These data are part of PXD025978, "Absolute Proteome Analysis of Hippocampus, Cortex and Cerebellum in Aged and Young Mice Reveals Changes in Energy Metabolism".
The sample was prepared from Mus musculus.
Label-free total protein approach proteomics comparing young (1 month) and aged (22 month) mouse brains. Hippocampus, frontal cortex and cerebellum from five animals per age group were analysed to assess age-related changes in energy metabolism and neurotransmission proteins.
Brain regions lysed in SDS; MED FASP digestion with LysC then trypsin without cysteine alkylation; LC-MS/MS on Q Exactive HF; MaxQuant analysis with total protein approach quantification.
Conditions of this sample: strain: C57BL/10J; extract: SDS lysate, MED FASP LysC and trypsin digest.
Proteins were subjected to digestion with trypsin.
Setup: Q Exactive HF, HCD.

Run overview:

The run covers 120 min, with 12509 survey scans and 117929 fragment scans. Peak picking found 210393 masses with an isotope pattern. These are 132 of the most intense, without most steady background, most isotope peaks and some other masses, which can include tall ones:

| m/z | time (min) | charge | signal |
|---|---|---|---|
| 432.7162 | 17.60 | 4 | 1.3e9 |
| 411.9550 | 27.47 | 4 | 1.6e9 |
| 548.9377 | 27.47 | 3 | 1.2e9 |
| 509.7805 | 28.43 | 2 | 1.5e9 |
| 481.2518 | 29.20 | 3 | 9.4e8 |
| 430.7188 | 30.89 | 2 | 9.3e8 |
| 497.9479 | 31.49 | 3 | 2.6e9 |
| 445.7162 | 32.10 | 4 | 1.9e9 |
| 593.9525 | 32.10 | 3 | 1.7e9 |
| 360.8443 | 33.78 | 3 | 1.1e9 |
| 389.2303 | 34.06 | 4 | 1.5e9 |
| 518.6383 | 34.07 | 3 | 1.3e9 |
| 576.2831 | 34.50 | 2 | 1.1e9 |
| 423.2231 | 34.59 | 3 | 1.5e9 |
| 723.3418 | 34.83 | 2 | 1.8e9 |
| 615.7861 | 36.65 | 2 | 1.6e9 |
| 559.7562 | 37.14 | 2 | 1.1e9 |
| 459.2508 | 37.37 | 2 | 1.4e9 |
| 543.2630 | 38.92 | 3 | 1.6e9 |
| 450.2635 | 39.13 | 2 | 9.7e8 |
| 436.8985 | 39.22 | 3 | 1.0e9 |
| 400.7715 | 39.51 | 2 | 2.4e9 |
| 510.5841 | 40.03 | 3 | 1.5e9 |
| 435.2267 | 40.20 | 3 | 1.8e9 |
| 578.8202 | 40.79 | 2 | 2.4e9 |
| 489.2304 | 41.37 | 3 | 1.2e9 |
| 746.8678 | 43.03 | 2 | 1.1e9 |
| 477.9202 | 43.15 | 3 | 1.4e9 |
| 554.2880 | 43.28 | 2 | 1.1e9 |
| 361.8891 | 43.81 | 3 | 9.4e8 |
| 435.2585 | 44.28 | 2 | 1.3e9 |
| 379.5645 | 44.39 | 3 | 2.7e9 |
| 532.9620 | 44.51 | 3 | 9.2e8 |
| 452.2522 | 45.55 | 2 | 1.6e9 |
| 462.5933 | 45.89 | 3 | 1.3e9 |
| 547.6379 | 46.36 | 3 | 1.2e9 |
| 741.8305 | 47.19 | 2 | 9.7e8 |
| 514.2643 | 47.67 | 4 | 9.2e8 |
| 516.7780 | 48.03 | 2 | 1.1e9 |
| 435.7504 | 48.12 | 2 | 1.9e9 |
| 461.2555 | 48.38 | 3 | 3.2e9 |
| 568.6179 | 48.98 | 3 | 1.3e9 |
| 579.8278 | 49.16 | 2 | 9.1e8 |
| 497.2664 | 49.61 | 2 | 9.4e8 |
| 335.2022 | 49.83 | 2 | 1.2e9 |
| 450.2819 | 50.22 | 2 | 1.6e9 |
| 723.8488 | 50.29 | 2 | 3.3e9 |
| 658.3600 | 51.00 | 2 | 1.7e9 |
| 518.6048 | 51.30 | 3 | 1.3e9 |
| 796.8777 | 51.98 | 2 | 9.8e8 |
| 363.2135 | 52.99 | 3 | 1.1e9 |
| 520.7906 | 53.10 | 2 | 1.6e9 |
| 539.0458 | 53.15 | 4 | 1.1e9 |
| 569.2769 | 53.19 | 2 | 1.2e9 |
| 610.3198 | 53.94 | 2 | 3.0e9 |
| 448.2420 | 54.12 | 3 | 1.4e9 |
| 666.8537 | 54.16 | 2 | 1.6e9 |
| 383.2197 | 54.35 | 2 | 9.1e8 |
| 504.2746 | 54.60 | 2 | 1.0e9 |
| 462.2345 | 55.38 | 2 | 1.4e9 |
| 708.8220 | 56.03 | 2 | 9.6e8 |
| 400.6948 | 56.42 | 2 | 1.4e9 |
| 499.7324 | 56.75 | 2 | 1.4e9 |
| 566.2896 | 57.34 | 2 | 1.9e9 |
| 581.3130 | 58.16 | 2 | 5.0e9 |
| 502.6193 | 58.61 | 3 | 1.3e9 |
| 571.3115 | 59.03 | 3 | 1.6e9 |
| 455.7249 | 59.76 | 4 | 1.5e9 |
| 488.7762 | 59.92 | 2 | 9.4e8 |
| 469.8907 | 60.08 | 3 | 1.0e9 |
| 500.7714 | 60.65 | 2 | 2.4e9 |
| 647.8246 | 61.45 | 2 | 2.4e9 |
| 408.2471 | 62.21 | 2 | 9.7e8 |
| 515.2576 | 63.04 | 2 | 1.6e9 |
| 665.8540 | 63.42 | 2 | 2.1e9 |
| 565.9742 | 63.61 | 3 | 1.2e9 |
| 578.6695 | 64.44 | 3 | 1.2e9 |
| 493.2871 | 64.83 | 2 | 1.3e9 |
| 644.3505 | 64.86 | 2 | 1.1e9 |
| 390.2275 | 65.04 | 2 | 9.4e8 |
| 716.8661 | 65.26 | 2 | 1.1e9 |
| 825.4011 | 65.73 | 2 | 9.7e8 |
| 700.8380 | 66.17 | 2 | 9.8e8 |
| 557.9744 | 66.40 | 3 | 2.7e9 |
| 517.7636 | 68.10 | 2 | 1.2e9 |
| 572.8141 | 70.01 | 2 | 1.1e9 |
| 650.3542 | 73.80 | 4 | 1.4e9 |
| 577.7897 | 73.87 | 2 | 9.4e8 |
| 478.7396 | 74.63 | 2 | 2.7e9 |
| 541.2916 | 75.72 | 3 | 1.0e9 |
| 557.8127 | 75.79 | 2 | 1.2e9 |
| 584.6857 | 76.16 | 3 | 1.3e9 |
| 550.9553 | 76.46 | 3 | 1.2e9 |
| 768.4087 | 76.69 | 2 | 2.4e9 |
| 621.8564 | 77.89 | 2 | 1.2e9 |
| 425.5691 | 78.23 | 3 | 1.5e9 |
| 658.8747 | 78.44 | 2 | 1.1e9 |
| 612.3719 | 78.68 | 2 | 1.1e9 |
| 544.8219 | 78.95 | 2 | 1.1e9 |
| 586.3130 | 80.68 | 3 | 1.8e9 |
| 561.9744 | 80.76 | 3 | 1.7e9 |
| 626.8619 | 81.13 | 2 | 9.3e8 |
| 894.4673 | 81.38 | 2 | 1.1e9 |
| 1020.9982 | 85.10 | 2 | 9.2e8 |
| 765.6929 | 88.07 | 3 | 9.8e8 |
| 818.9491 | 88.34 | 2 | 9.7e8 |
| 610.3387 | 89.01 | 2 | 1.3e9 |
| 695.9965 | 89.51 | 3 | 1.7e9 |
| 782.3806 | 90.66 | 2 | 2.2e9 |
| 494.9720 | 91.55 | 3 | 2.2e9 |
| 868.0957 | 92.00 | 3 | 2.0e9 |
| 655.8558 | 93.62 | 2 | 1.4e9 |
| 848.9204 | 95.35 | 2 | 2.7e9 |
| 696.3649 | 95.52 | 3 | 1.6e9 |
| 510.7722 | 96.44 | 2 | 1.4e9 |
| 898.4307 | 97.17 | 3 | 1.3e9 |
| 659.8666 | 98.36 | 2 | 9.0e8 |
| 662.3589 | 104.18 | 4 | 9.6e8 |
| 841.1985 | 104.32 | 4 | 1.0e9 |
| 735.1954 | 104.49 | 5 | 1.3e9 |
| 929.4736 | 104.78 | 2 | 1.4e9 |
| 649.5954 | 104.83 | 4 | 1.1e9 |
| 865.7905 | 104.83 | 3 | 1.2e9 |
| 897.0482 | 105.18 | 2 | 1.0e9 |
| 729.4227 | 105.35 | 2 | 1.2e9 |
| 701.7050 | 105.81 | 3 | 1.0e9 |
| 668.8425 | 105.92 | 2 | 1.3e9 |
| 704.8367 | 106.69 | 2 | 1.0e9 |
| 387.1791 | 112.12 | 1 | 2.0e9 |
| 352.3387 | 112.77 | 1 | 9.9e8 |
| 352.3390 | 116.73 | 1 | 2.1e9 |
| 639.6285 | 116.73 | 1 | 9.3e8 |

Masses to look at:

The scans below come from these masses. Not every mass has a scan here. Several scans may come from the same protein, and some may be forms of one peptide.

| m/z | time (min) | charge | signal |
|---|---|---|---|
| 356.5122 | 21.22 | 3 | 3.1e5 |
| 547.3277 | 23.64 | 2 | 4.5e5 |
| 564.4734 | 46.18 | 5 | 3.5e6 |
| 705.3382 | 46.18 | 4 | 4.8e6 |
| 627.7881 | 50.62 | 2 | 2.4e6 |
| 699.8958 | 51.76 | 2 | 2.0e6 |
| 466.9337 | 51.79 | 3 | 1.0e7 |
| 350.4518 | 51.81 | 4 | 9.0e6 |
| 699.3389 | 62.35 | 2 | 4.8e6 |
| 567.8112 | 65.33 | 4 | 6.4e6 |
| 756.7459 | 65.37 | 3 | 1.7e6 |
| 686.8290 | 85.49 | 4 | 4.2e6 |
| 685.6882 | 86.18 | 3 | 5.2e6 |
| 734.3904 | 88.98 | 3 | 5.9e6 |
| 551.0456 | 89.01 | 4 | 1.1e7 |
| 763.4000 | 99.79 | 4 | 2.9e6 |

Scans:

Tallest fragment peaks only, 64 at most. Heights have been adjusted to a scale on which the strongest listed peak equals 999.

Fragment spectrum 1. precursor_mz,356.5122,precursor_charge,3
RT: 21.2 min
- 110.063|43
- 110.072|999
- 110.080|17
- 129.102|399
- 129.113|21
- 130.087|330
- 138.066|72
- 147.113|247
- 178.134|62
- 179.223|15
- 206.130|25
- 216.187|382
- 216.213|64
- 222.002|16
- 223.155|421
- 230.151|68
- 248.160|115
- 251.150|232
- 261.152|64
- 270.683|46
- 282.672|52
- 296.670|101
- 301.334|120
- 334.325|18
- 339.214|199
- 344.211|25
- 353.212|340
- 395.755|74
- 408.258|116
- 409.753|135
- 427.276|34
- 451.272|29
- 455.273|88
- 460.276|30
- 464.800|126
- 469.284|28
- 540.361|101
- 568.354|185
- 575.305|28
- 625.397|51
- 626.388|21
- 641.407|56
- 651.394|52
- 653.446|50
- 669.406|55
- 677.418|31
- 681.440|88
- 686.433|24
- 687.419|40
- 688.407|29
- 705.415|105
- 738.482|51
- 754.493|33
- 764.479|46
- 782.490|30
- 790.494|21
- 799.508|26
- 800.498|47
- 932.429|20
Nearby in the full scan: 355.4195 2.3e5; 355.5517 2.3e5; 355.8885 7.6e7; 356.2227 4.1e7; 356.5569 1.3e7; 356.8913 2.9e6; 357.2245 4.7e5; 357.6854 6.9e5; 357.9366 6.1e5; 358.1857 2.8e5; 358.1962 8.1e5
Assigned peaks: -
Putative peptide: none found

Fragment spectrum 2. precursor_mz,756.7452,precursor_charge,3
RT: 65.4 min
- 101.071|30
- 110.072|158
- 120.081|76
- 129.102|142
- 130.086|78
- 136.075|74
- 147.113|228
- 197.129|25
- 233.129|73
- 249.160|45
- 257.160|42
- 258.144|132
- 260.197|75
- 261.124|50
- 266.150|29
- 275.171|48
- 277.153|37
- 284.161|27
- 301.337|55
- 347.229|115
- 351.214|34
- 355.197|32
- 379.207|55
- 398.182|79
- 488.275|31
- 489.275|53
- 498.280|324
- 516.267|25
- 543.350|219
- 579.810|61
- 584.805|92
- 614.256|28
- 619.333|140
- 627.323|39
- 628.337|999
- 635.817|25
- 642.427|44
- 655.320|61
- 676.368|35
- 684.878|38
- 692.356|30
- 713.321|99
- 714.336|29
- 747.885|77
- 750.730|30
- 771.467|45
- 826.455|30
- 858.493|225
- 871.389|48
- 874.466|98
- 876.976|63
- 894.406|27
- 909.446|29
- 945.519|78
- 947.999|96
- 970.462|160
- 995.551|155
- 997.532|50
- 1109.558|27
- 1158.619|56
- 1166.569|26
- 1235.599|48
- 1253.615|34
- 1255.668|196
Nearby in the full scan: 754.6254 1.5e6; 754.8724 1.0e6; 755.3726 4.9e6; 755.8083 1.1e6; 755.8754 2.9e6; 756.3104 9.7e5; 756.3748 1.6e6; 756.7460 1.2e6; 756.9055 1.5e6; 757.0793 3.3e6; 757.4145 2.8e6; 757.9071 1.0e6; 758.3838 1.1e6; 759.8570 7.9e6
Assigned peaks: 147.113 [y1], 275.171 [y2], 826.455 [y15^2], 876.976 [y16^2], 945.519 [y17^2], 676.368 [y18^3], 379.207 [b4], 516.267 [b5], 874.466 [b17^2], 947.999 [b18^2], 997.532 [b19^2], 129.102 [y1-H2O], 130.086 [y1-NH3], 257.160 [y2-H2O], 258.144 [y2-NH3], 351.214 [a4], 488.275 [a5], 101.071 [immonium Q], 110.072 [immonium H], 120.081 [immonium F]
Putative peptide: AVAHHTTAAFIRVVGSEFVQK (0.90)

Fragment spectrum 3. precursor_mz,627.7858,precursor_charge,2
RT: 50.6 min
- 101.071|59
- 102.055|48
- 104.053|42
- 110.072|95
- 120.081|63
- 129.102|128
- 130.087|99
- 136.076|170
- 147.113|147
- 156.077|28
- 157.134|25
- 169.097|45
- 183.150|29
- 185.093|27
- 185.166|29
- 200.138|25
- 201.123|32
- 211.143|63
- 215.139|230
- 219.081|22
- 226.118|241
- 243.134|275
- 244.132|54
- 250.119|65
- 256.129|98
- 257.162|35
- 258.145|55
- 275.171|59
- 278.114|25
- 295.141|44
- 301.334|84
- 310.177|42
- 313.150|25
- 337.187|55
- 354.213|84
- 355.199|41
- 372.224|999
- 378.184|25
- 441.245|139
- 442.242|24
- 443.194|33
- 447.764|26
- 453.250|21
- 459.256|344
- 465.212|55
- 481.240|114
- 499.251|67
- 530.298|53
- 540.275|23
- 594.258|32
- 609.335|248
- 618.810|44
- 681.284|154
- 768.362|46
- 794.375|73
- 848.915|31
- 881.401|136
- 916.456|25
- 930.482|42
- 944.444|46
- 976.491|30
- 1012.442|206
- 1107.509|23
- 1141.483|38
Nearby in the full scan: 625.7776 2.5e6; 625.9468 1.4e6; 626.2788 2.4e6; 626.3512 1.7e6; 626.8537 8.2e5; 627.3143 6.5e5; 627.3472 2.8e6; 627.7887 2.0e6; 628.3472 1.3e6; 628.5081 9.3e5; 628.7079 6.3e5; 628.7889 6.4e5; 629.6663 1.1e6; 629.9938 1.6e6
Assigned peaks: 147.113 [y1], 275.171 [y2], 378.184 [y3], 465.212 [y4], 594.258 [y5], 681.284 [y6], 794.375 [y7], 881.401 [y8], 1012.442 [y9], 1141.483 [y10], 243.134 [b2], 129.102 [y1-H2O], 130.087 [y1-NH3], 257.162 [y2-H2O], 258.145 [y2-NH3], 443.194 [b4-H2O], 215.139 [a2], 101.071 [immonium Q], 102.055 [immonium E], 104.053 [immonium M]
Putative peptide: LEMSISESCQK (0.99)

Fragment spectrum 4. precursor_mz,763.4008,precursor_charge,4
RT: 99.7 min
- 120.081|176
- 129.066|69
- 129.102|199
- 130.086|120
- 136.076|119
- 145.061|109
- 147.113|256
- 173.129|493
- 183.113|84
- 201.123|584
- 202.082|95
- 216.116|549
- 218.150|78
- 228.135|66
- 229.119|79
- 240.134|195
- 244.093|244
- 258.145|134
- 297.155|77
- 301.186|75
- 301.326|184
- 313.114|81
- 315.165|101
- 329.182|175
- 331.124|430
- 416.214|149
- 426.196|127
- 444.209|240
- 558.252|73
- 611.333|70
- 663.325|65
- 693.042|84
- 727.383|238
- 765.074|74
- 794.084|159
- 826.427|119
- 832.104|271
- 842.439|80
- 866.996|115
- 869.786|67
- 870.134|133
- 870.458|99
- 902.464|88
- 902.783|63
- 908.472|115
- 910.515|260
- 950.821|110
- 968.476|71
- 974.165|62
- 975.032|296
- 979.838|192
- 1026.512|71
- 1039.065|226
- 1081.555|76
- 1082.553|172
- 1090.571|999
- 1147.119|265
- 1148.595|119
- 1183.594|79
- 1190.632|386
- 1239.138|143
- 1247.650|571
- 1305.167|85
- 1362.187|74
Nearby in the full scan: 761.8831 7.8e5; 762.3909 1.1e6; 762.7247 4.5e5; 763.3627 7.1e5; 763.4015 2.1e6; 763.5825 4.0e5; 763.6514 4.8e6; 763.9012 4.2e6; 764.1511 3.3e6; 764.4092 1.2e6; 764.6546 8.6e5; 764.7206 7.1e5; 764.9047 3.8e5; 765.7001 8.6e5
Assigned peaks: 147.113 [y1], 218.150 [y2], 866.996 [y15^2], 910.515 [y16^2], 975.032 [y17^2], 1039.065 [y18^2], 693.042 [y18^3], 1090.571 [y19^2], 727.383 [y19^3], 1147.119 [y20^2], 765.074 [y20^3], 1190.632 [y21^2], 794.084 [y21^3], 1247.650 [y22^2], 832.104 [y22^3], 869.786 [y23^3], 950.821 [y26^3], 979.838 [y27^3], 201.123 [b2], 258.145 [b3], 329.182 [b4], 444.209 [b5], 129.102 [y1-H2O], 130.086 [y1-NH3], 1081.555 [y19-H2O^2], 1239.138 [y22-NH3^2], 183.113 [b2-H2O], 240.134 [b3-H2O], 426.196 [b5-H2O], 173.129 [a2], 301.186 [a4], 416.214 [a5], 129.066 [int(GA)], 145.061 [int(SG)], 202.082 [int(NS)], 228.135 [int(IN)], 229.119 [int(DI)], 244.093 [int(EN)], 297.155 [int(INS-H2O)], 315.165 [int(INS)], 331.124 [int(SGAD)], 136.076 [immonium Y]
Putative peptide: ISGADINSICQESGMLAVRENRYIVLAK (0.99)

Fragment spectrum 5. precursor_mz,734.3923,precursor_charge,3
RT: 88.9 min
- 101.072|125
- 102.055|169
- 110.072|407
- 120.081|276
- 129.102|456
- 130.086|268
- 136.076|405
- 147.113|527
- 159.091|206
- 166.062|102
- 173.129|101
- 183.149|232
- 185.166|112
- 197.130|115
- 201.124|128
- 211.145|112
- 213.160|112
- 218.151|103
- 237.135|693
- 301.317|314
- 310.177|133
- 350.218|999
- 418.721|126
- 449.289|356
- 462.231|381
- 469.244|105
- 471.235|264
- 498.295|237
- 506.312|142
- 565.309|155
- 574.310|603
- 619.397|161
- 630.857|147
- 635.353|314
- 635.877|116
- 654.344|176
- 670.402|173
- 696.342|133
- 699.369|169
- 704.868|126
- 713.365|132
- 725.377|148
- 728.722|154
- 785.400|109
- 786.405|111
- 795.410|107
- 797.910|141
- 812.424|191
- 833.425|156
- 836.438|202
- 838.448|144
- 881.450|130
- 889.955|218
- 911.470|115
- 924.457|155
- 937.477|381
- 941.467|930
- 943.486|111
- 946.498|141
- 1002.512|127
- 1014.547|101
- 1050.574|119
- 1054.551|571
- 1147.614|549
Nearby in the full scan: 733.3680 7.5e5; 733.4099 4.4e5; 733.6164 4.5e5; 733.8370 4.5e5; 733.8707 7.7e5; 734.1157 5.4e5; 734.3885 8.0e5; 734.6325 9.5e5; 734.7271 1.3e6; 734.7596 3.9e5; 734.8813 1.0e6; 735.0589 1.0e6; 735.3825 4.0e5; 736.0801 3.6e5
Assigned peaks: 147.113 [y1], 310.177 [y2], 699.369 [y5], 836.438 [y6], 418.721 [y6^2], 937.477 [y7], 469.244 [y7^2], 1050.574 [y8], 1147.614 [y9], 574.310 [y9^2], 630.857 [y10^2], 713.365 [b6], 812.424 [b7], 941.467 [b8], 471.235 [b8^2], 1054.551 [b9], 889.955 [b15^2], 946.498 [b16^2], 129.102 [y1-H2O], 130.086 [y1-NH3], 565.309 [y9-H2O^2], 696.342 [b6-NH3], 795.410 [b7-NH3], 462.231 [b8-H2O^2], 881.450 [b15-NH3^2], 101.072 [a1], 728.722 [p-NH3^3], 183.149 [int(LP-CO)], 211.145 [int(LP)], 102.055 [immonium E], 110.072 [immonium H], 120.081 [immonium F], 136.076 [immonium Y]
Putative peptide: QEVREAVELPLTHFELYK (0.99)

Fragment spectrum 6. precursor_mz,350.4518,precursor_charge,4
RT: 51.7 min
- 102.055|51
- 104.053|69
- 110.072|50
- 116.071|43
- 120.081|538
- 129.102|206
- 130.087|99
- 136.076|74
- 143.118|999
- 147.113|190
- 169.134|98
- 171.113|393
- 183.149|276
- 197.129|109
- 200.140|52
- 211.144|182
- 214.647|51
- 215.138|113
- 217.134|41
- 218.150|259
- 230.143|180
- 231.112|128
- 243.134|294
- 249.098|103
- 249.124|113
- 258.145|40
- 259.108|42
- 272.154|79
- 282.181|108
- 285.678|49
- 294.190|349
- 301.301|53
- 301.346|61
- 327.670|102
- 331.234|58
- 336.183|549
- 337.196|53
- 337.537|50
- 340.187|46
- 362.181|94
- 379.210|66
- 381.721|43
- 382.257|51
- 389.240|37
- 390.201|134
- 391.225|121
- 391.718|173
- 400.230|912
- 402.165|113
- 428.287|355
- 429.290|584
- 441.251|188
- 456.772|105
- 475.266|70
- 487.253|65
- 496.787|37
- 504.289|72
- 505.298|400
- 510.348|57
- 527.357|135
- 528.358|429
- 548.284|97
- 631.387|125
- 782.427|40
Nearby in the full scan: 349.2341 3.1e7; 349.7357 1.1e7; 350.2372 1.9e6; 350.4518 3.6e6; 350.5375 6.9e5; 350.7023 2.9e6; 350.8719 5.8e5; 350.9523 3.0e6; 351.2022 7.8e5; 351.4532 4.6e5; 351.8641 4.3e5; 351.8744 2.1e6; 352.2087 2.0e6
Assigned peaks: 147.113 [y1], 294.190 [y4^2], 400.230 [y6^2], 456.772 [y7^2], 505.298 [y8^2], 243.134 [b2], 390.201 [b3], 487.253 [b4], 129.102 [y1-H2O], 130.087 [y1-NH3], 258.145 [y2-NH3], 285.678 [y4-NH3^2], 782.427 [y6-NH3], 391.225 [y6-H2O^2], 391.718 [y6-NH3^2], 496.787 [y8-NH3^2], 215.138 [a2], 102.055 [immonium E], 120.081 [immonium F]
Putative peptide: IEFPLPDRRQK (0.99)

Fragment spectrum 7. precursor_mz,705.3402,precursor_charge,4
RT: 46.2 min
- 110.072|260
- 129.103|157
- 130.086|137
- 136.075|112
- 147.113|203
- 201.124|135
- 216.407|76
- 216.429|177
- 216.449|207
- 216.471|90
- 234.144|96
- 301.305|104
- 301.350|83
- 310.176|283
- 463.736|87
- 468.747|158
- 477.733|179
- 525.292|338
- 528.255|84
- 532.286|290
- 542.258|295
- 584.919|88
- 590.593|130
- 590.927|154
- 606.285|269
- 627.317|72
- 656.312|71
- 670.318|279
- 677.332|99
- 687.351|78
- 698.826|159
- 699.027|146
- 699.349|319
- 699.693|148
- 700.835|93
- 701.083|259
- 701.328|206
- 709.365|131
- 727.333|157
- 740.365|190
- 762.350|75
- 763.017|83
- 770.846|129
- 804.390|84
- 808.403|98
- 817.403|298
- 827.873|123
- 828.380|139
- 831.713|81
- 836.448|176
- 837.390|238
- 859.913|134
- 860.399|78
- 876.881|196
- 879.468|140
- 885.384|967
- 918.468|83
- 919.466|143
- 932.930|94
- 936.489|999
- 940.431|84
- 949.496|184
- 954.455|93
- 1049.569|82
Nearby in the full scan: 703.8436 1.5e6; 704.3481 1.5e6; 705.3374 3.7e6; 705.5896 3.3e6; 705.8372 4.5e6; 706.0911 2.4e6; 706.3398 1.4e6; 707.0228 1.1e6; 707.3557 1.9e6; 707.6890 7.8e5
Assigned peaks: 147.113 [y1], 310.176 [y2], 709.365 [y5], 879.468 [y7], 936.489 [y8], 468.747 [y8^2], 1049.569 [y9], 525.292 [y9^2], 740.365 [y14^2], 804.390 [y15^2], 932.930 [y17^2], 763.017 [y21^3], 532.286 [b4], 817.403 [b7], 954.455 [b8], 477.733 [b8^2], 542.258 [b9^2], 606.285 [b10^2], 670.318 [b11^2], 698.826 [b12^2], 727.333 [b13^2], 770.846 [b14^2], 827.873 [b15^2], 885.384 [b16^2], 590.593 [b16^3], 129.103 [y1-H2O], 130.086 [y1-NH3], 918.468 [y8-H2O], 919.466 [y8-NH3], 859.913 [y16-NH3^2], 762.350 [b14-NH3^2], 876.881 [b16-NH3^2], 700.835 [p-H2O^4], 701.083 [p-NH3^4], 110.072 [immonium H], 136.075 [immonium Y], 590.927 [b16^3+i], 701.328 [p-NH3^4+i], 828.380 [b15^2+i]
Putative peptide: VRFEPGMHEQQGGSNDIGGINREYK (0.99)

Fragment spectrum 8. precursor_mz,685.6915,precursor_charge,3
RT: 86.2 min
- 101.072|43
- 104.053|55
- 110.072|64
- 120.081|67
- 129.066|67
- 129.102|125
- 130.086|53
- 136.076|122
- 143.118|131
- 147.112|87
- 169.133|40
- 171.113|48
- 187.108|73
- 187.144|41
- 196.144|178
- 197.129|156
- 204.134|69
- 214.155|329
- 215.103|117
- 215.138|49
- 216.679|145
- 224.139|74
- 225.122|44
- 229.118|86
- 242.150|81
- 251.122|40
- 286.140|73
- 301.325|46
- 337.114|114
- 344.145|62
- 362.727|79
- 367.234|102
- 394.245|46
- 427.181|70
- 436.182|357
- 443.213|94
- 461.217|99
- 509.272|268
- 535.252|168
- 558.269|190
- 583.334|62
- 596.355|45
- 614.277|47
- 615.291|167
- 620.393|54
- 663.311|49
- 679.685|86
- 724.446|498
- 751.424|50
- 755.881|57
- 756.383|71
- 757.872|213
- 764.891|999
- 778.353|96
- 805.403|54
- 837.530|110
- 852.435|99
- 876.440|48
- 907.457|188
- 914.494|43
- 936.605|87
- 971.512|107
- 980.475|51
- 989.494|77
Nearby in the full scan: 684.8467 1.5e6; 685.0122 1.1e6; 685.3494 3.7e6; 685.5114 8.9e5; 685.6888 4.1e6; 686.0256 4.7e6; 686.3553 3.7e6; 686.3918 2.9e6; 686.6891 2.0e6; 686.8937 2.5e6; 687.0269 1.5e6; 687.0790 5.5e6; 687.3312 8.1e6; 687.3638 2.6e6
Assigned peaks: 147.112 [y1], 204.134 [y2], 461.217 [y5], 558.269 [y6], 615.291 [y7], 778.353 [y8], 764.891 [y15^2], 907.457 [y18^2], 242.150 [b2], 129.102 [y1-H2O], 130.086 [y1-NH3], 187.108 [y2-NH3], 756.383 [y15-NH3^2], 224.139 [b2-H2O], 225.122 [b2-NH3], 394.245 [b4-H2O], 509.272 [b5-H2O], 101.072 [a1], 214.155 [a2], 679.685 [p-H2O^3], 143.118 [int(IG-CO)], 171.113 [int(IG)], 229.118 [int(ID)], 286.140 [int(GID)], 104.053 [immonium M], 136.076 [immonium Y]
Putative peptide: QIGIDPPRGVLMYGPPGCGK (0.90)
Probably co-isolated: VDIDVPDVDVHGPDWHLK, 3+, precursor 686.01. Ions: 215.103 [b2], 443.213 [b4], 583.334 [y4], 852.435 [y7], 989.494 [y8]

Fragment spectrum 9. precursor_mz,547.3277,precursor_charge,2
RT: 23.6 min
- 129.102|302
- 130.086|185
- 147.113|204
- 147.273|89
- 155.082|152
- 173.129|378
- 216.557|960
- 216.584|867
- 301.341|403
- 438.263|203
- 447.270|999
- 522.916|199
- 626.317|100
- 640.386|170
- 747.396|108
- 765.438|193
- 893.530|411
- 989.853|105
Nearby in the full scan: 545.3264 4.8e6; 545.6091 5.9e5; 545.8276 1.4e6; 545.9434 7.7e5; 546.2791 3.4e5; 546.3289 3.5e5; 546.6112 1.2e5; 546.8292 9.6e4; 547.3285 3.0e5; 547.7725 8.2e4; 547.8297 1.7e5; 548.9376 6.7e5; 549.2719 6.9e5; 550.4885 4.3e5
Assigned peaks: -
Putative peptide: not identified

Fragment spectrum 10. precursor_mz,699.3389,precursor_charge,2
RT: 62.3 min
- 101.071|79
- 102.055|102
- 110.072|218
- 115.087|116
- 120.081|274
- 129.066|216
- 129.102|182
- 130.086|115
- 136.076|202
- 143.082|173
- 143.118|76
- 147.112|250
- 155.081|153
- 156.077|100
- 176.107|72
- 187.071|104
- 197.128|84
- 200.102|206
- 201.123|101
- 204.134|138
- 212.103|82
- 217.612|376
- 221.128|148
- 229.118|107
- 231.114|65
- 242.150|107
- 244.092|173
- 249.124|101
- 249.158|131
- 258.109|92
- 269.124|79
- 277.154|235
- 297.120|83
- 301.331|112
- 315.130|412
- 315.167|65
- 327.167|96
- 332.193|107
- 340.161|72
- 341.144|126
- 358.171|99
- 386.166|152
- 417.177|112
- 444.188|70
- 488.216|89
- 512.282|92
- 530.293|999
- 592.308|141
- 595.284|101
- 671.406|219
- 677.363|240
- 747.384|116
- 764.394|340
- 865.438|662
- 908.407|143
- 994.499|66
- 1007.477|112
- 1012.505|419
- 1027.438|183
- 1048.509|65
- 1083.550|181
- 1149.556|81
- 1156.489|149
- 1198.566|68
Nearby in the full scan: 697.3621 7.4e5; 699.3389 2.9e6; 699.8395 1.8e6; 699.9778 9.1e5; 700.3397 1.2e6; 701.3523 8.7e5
Assigned peaks: 147.112 [y1], 204.134 [y2], 332.193 [y3], 530.293 [y5], 677.363 [y6], 764.394 [y7], 865.438 [y8], 1012.505 [y9], 1083.550 [y10], 1198.566 [y11], 129.066 [b2], 200.102 [b3], 315.130 [b4], 386.166 [b5], 129.102 [y1-H2O], 130.086 [y1-NH3], 315.167 [y3-NH3], 512.282 [y5-H2O], 994.499 [y9-H2O], 297.120 [b4-H2O], 101.071 [a2], 358.171 [a5], 187.071 [int(AD)], 221.128 [int(FT-CO)], 231.114 [int(FT-H2O)], 244.092 [int(GAD)], 249.124 [int(FT)], 258.109 [int(ADA)], 327.167 [int(PTQ)], 120.081 [immonium F]
Putative peptide: AGADAFTSFPTQGK (0.99)

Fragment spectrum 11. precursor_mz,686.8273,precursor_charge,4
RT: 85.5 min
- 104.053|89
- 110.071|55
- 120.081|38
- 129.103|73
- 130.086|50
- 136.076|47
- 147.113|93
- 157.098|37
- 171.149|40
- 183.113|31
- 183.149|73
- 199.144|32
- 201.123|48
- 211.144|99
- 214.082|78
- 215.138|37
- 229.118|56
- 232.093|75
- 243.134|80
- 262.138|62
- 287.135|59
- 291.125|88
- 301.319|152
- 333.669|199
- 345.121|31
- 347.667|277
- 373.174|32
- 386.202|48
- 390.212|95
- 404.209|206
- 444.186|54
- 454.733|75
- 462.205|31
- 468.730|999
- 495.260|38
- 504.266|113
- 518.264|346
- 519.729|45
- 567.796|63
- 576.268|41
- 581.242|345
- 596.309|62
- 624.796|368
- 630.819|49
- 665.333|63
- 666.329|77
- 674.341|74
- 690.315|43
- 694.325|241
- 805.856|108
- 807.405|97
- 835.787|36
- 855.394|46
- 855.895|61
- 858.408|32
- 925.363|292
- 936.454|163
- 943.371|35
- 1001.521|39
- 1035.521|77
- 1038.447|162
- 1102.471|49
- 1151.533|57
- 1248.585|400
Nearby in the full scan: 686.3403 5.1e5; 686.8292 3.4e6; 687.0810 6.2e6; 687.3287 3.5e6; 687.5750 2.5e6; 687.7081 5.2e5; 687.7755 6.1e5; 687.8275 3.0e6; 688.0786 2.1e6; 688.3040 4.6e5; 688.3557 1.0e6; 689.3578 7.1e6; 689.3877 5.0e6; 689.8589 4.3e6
Assigned peaks: 147.113 [y1], 807.405 [y7], 404.209 [y7^2], 936.454 [y8], 468.730 [y8^2], 1151.533 [y10], 576.268 [y10^2], 665.333 [y19^3], 129.103 [y1-H2O], 130.086 [y1-NH3], 462.205 [y4-NH3], 666.329 [y12-H2O^2], 104.053 [immonium M]
Putative peptide: ATSETSSSTSASLKGPTSQESQLNAM[Oxidation]K (0.55); ATSETSSSTSASLKGTPSQESQLNAM[Oxidation]K (0.05)
Two adjacent residues could be the other way round.

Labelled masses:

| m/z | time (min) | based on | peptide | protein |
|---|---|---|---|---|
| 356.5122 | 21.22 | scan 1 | unknown | - |
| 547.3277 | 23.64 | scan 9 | unknown | - |
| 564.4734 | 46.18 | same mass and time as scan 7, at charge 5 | VRFEPGMHEQQGGSNDIGGINREYK | Tmem132b |
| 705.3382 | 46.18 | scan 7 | VRFEPGMHEQQGGSNDIGGINREYK | Tmem132b |
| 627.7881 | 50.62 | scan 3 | LEMSISESCQK | Tmem132b |
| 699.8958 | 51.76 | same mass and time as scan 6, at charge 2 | IEFPLPDRRQK | Psmc4 |
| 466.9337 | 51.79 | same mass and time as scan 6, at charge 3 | IEFPLPDRRQK | Psmc4 |
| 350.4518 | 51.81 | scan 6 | IEFPLPDRRQK | Psmc4 |
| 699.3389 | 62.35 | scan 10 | AGADAFTSFPTQGK | Tmem132b |
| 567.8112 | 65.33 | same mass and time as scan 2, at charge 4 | AVAHHTTAAFIRVVGSEFVQK | Psmc4 |
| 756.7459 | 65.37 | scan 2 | AVAHHTTAAFIRVVGSEFVQK | Psmc4 |
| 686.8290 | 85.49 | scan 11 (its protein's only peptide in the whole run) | ATSETSSSTSASLKGPTSQESQLNAM[Oxidation]K (uncertain) | Ints12, if the peptide is right (rests on one peptide) |
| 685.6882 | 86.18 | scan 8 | QIGIDPPRGVLMYGPPGCGK | Psmc4 |
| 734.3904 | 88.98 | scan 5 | QEVREAVELPLTHFELYK | Psmc4 |
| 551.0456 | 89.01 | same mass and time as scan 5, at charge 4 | QEVREAVELPLTHFELYK | Psmc4 |
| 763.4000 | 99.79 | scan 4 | ISGADINSICQESGMLAVRENRYIVLAK | Psmc4 |

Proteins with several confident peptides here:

- Scans 2, 4, 5, 6 and 8: 5 peptides of 26S proteasome regulatory subunit 6B (Psmc4, P54775). These scans cover residues 175-212, 218-238, 331-341 and 370-397 of its 418 residues.
- Scans 3, 7 and 10: 3 peptides of Transmembrane protein 132B (Tmem132b, F7BAB2). These scans cover residues 764-774, 790-814 and 864-877 of its 1078 residues.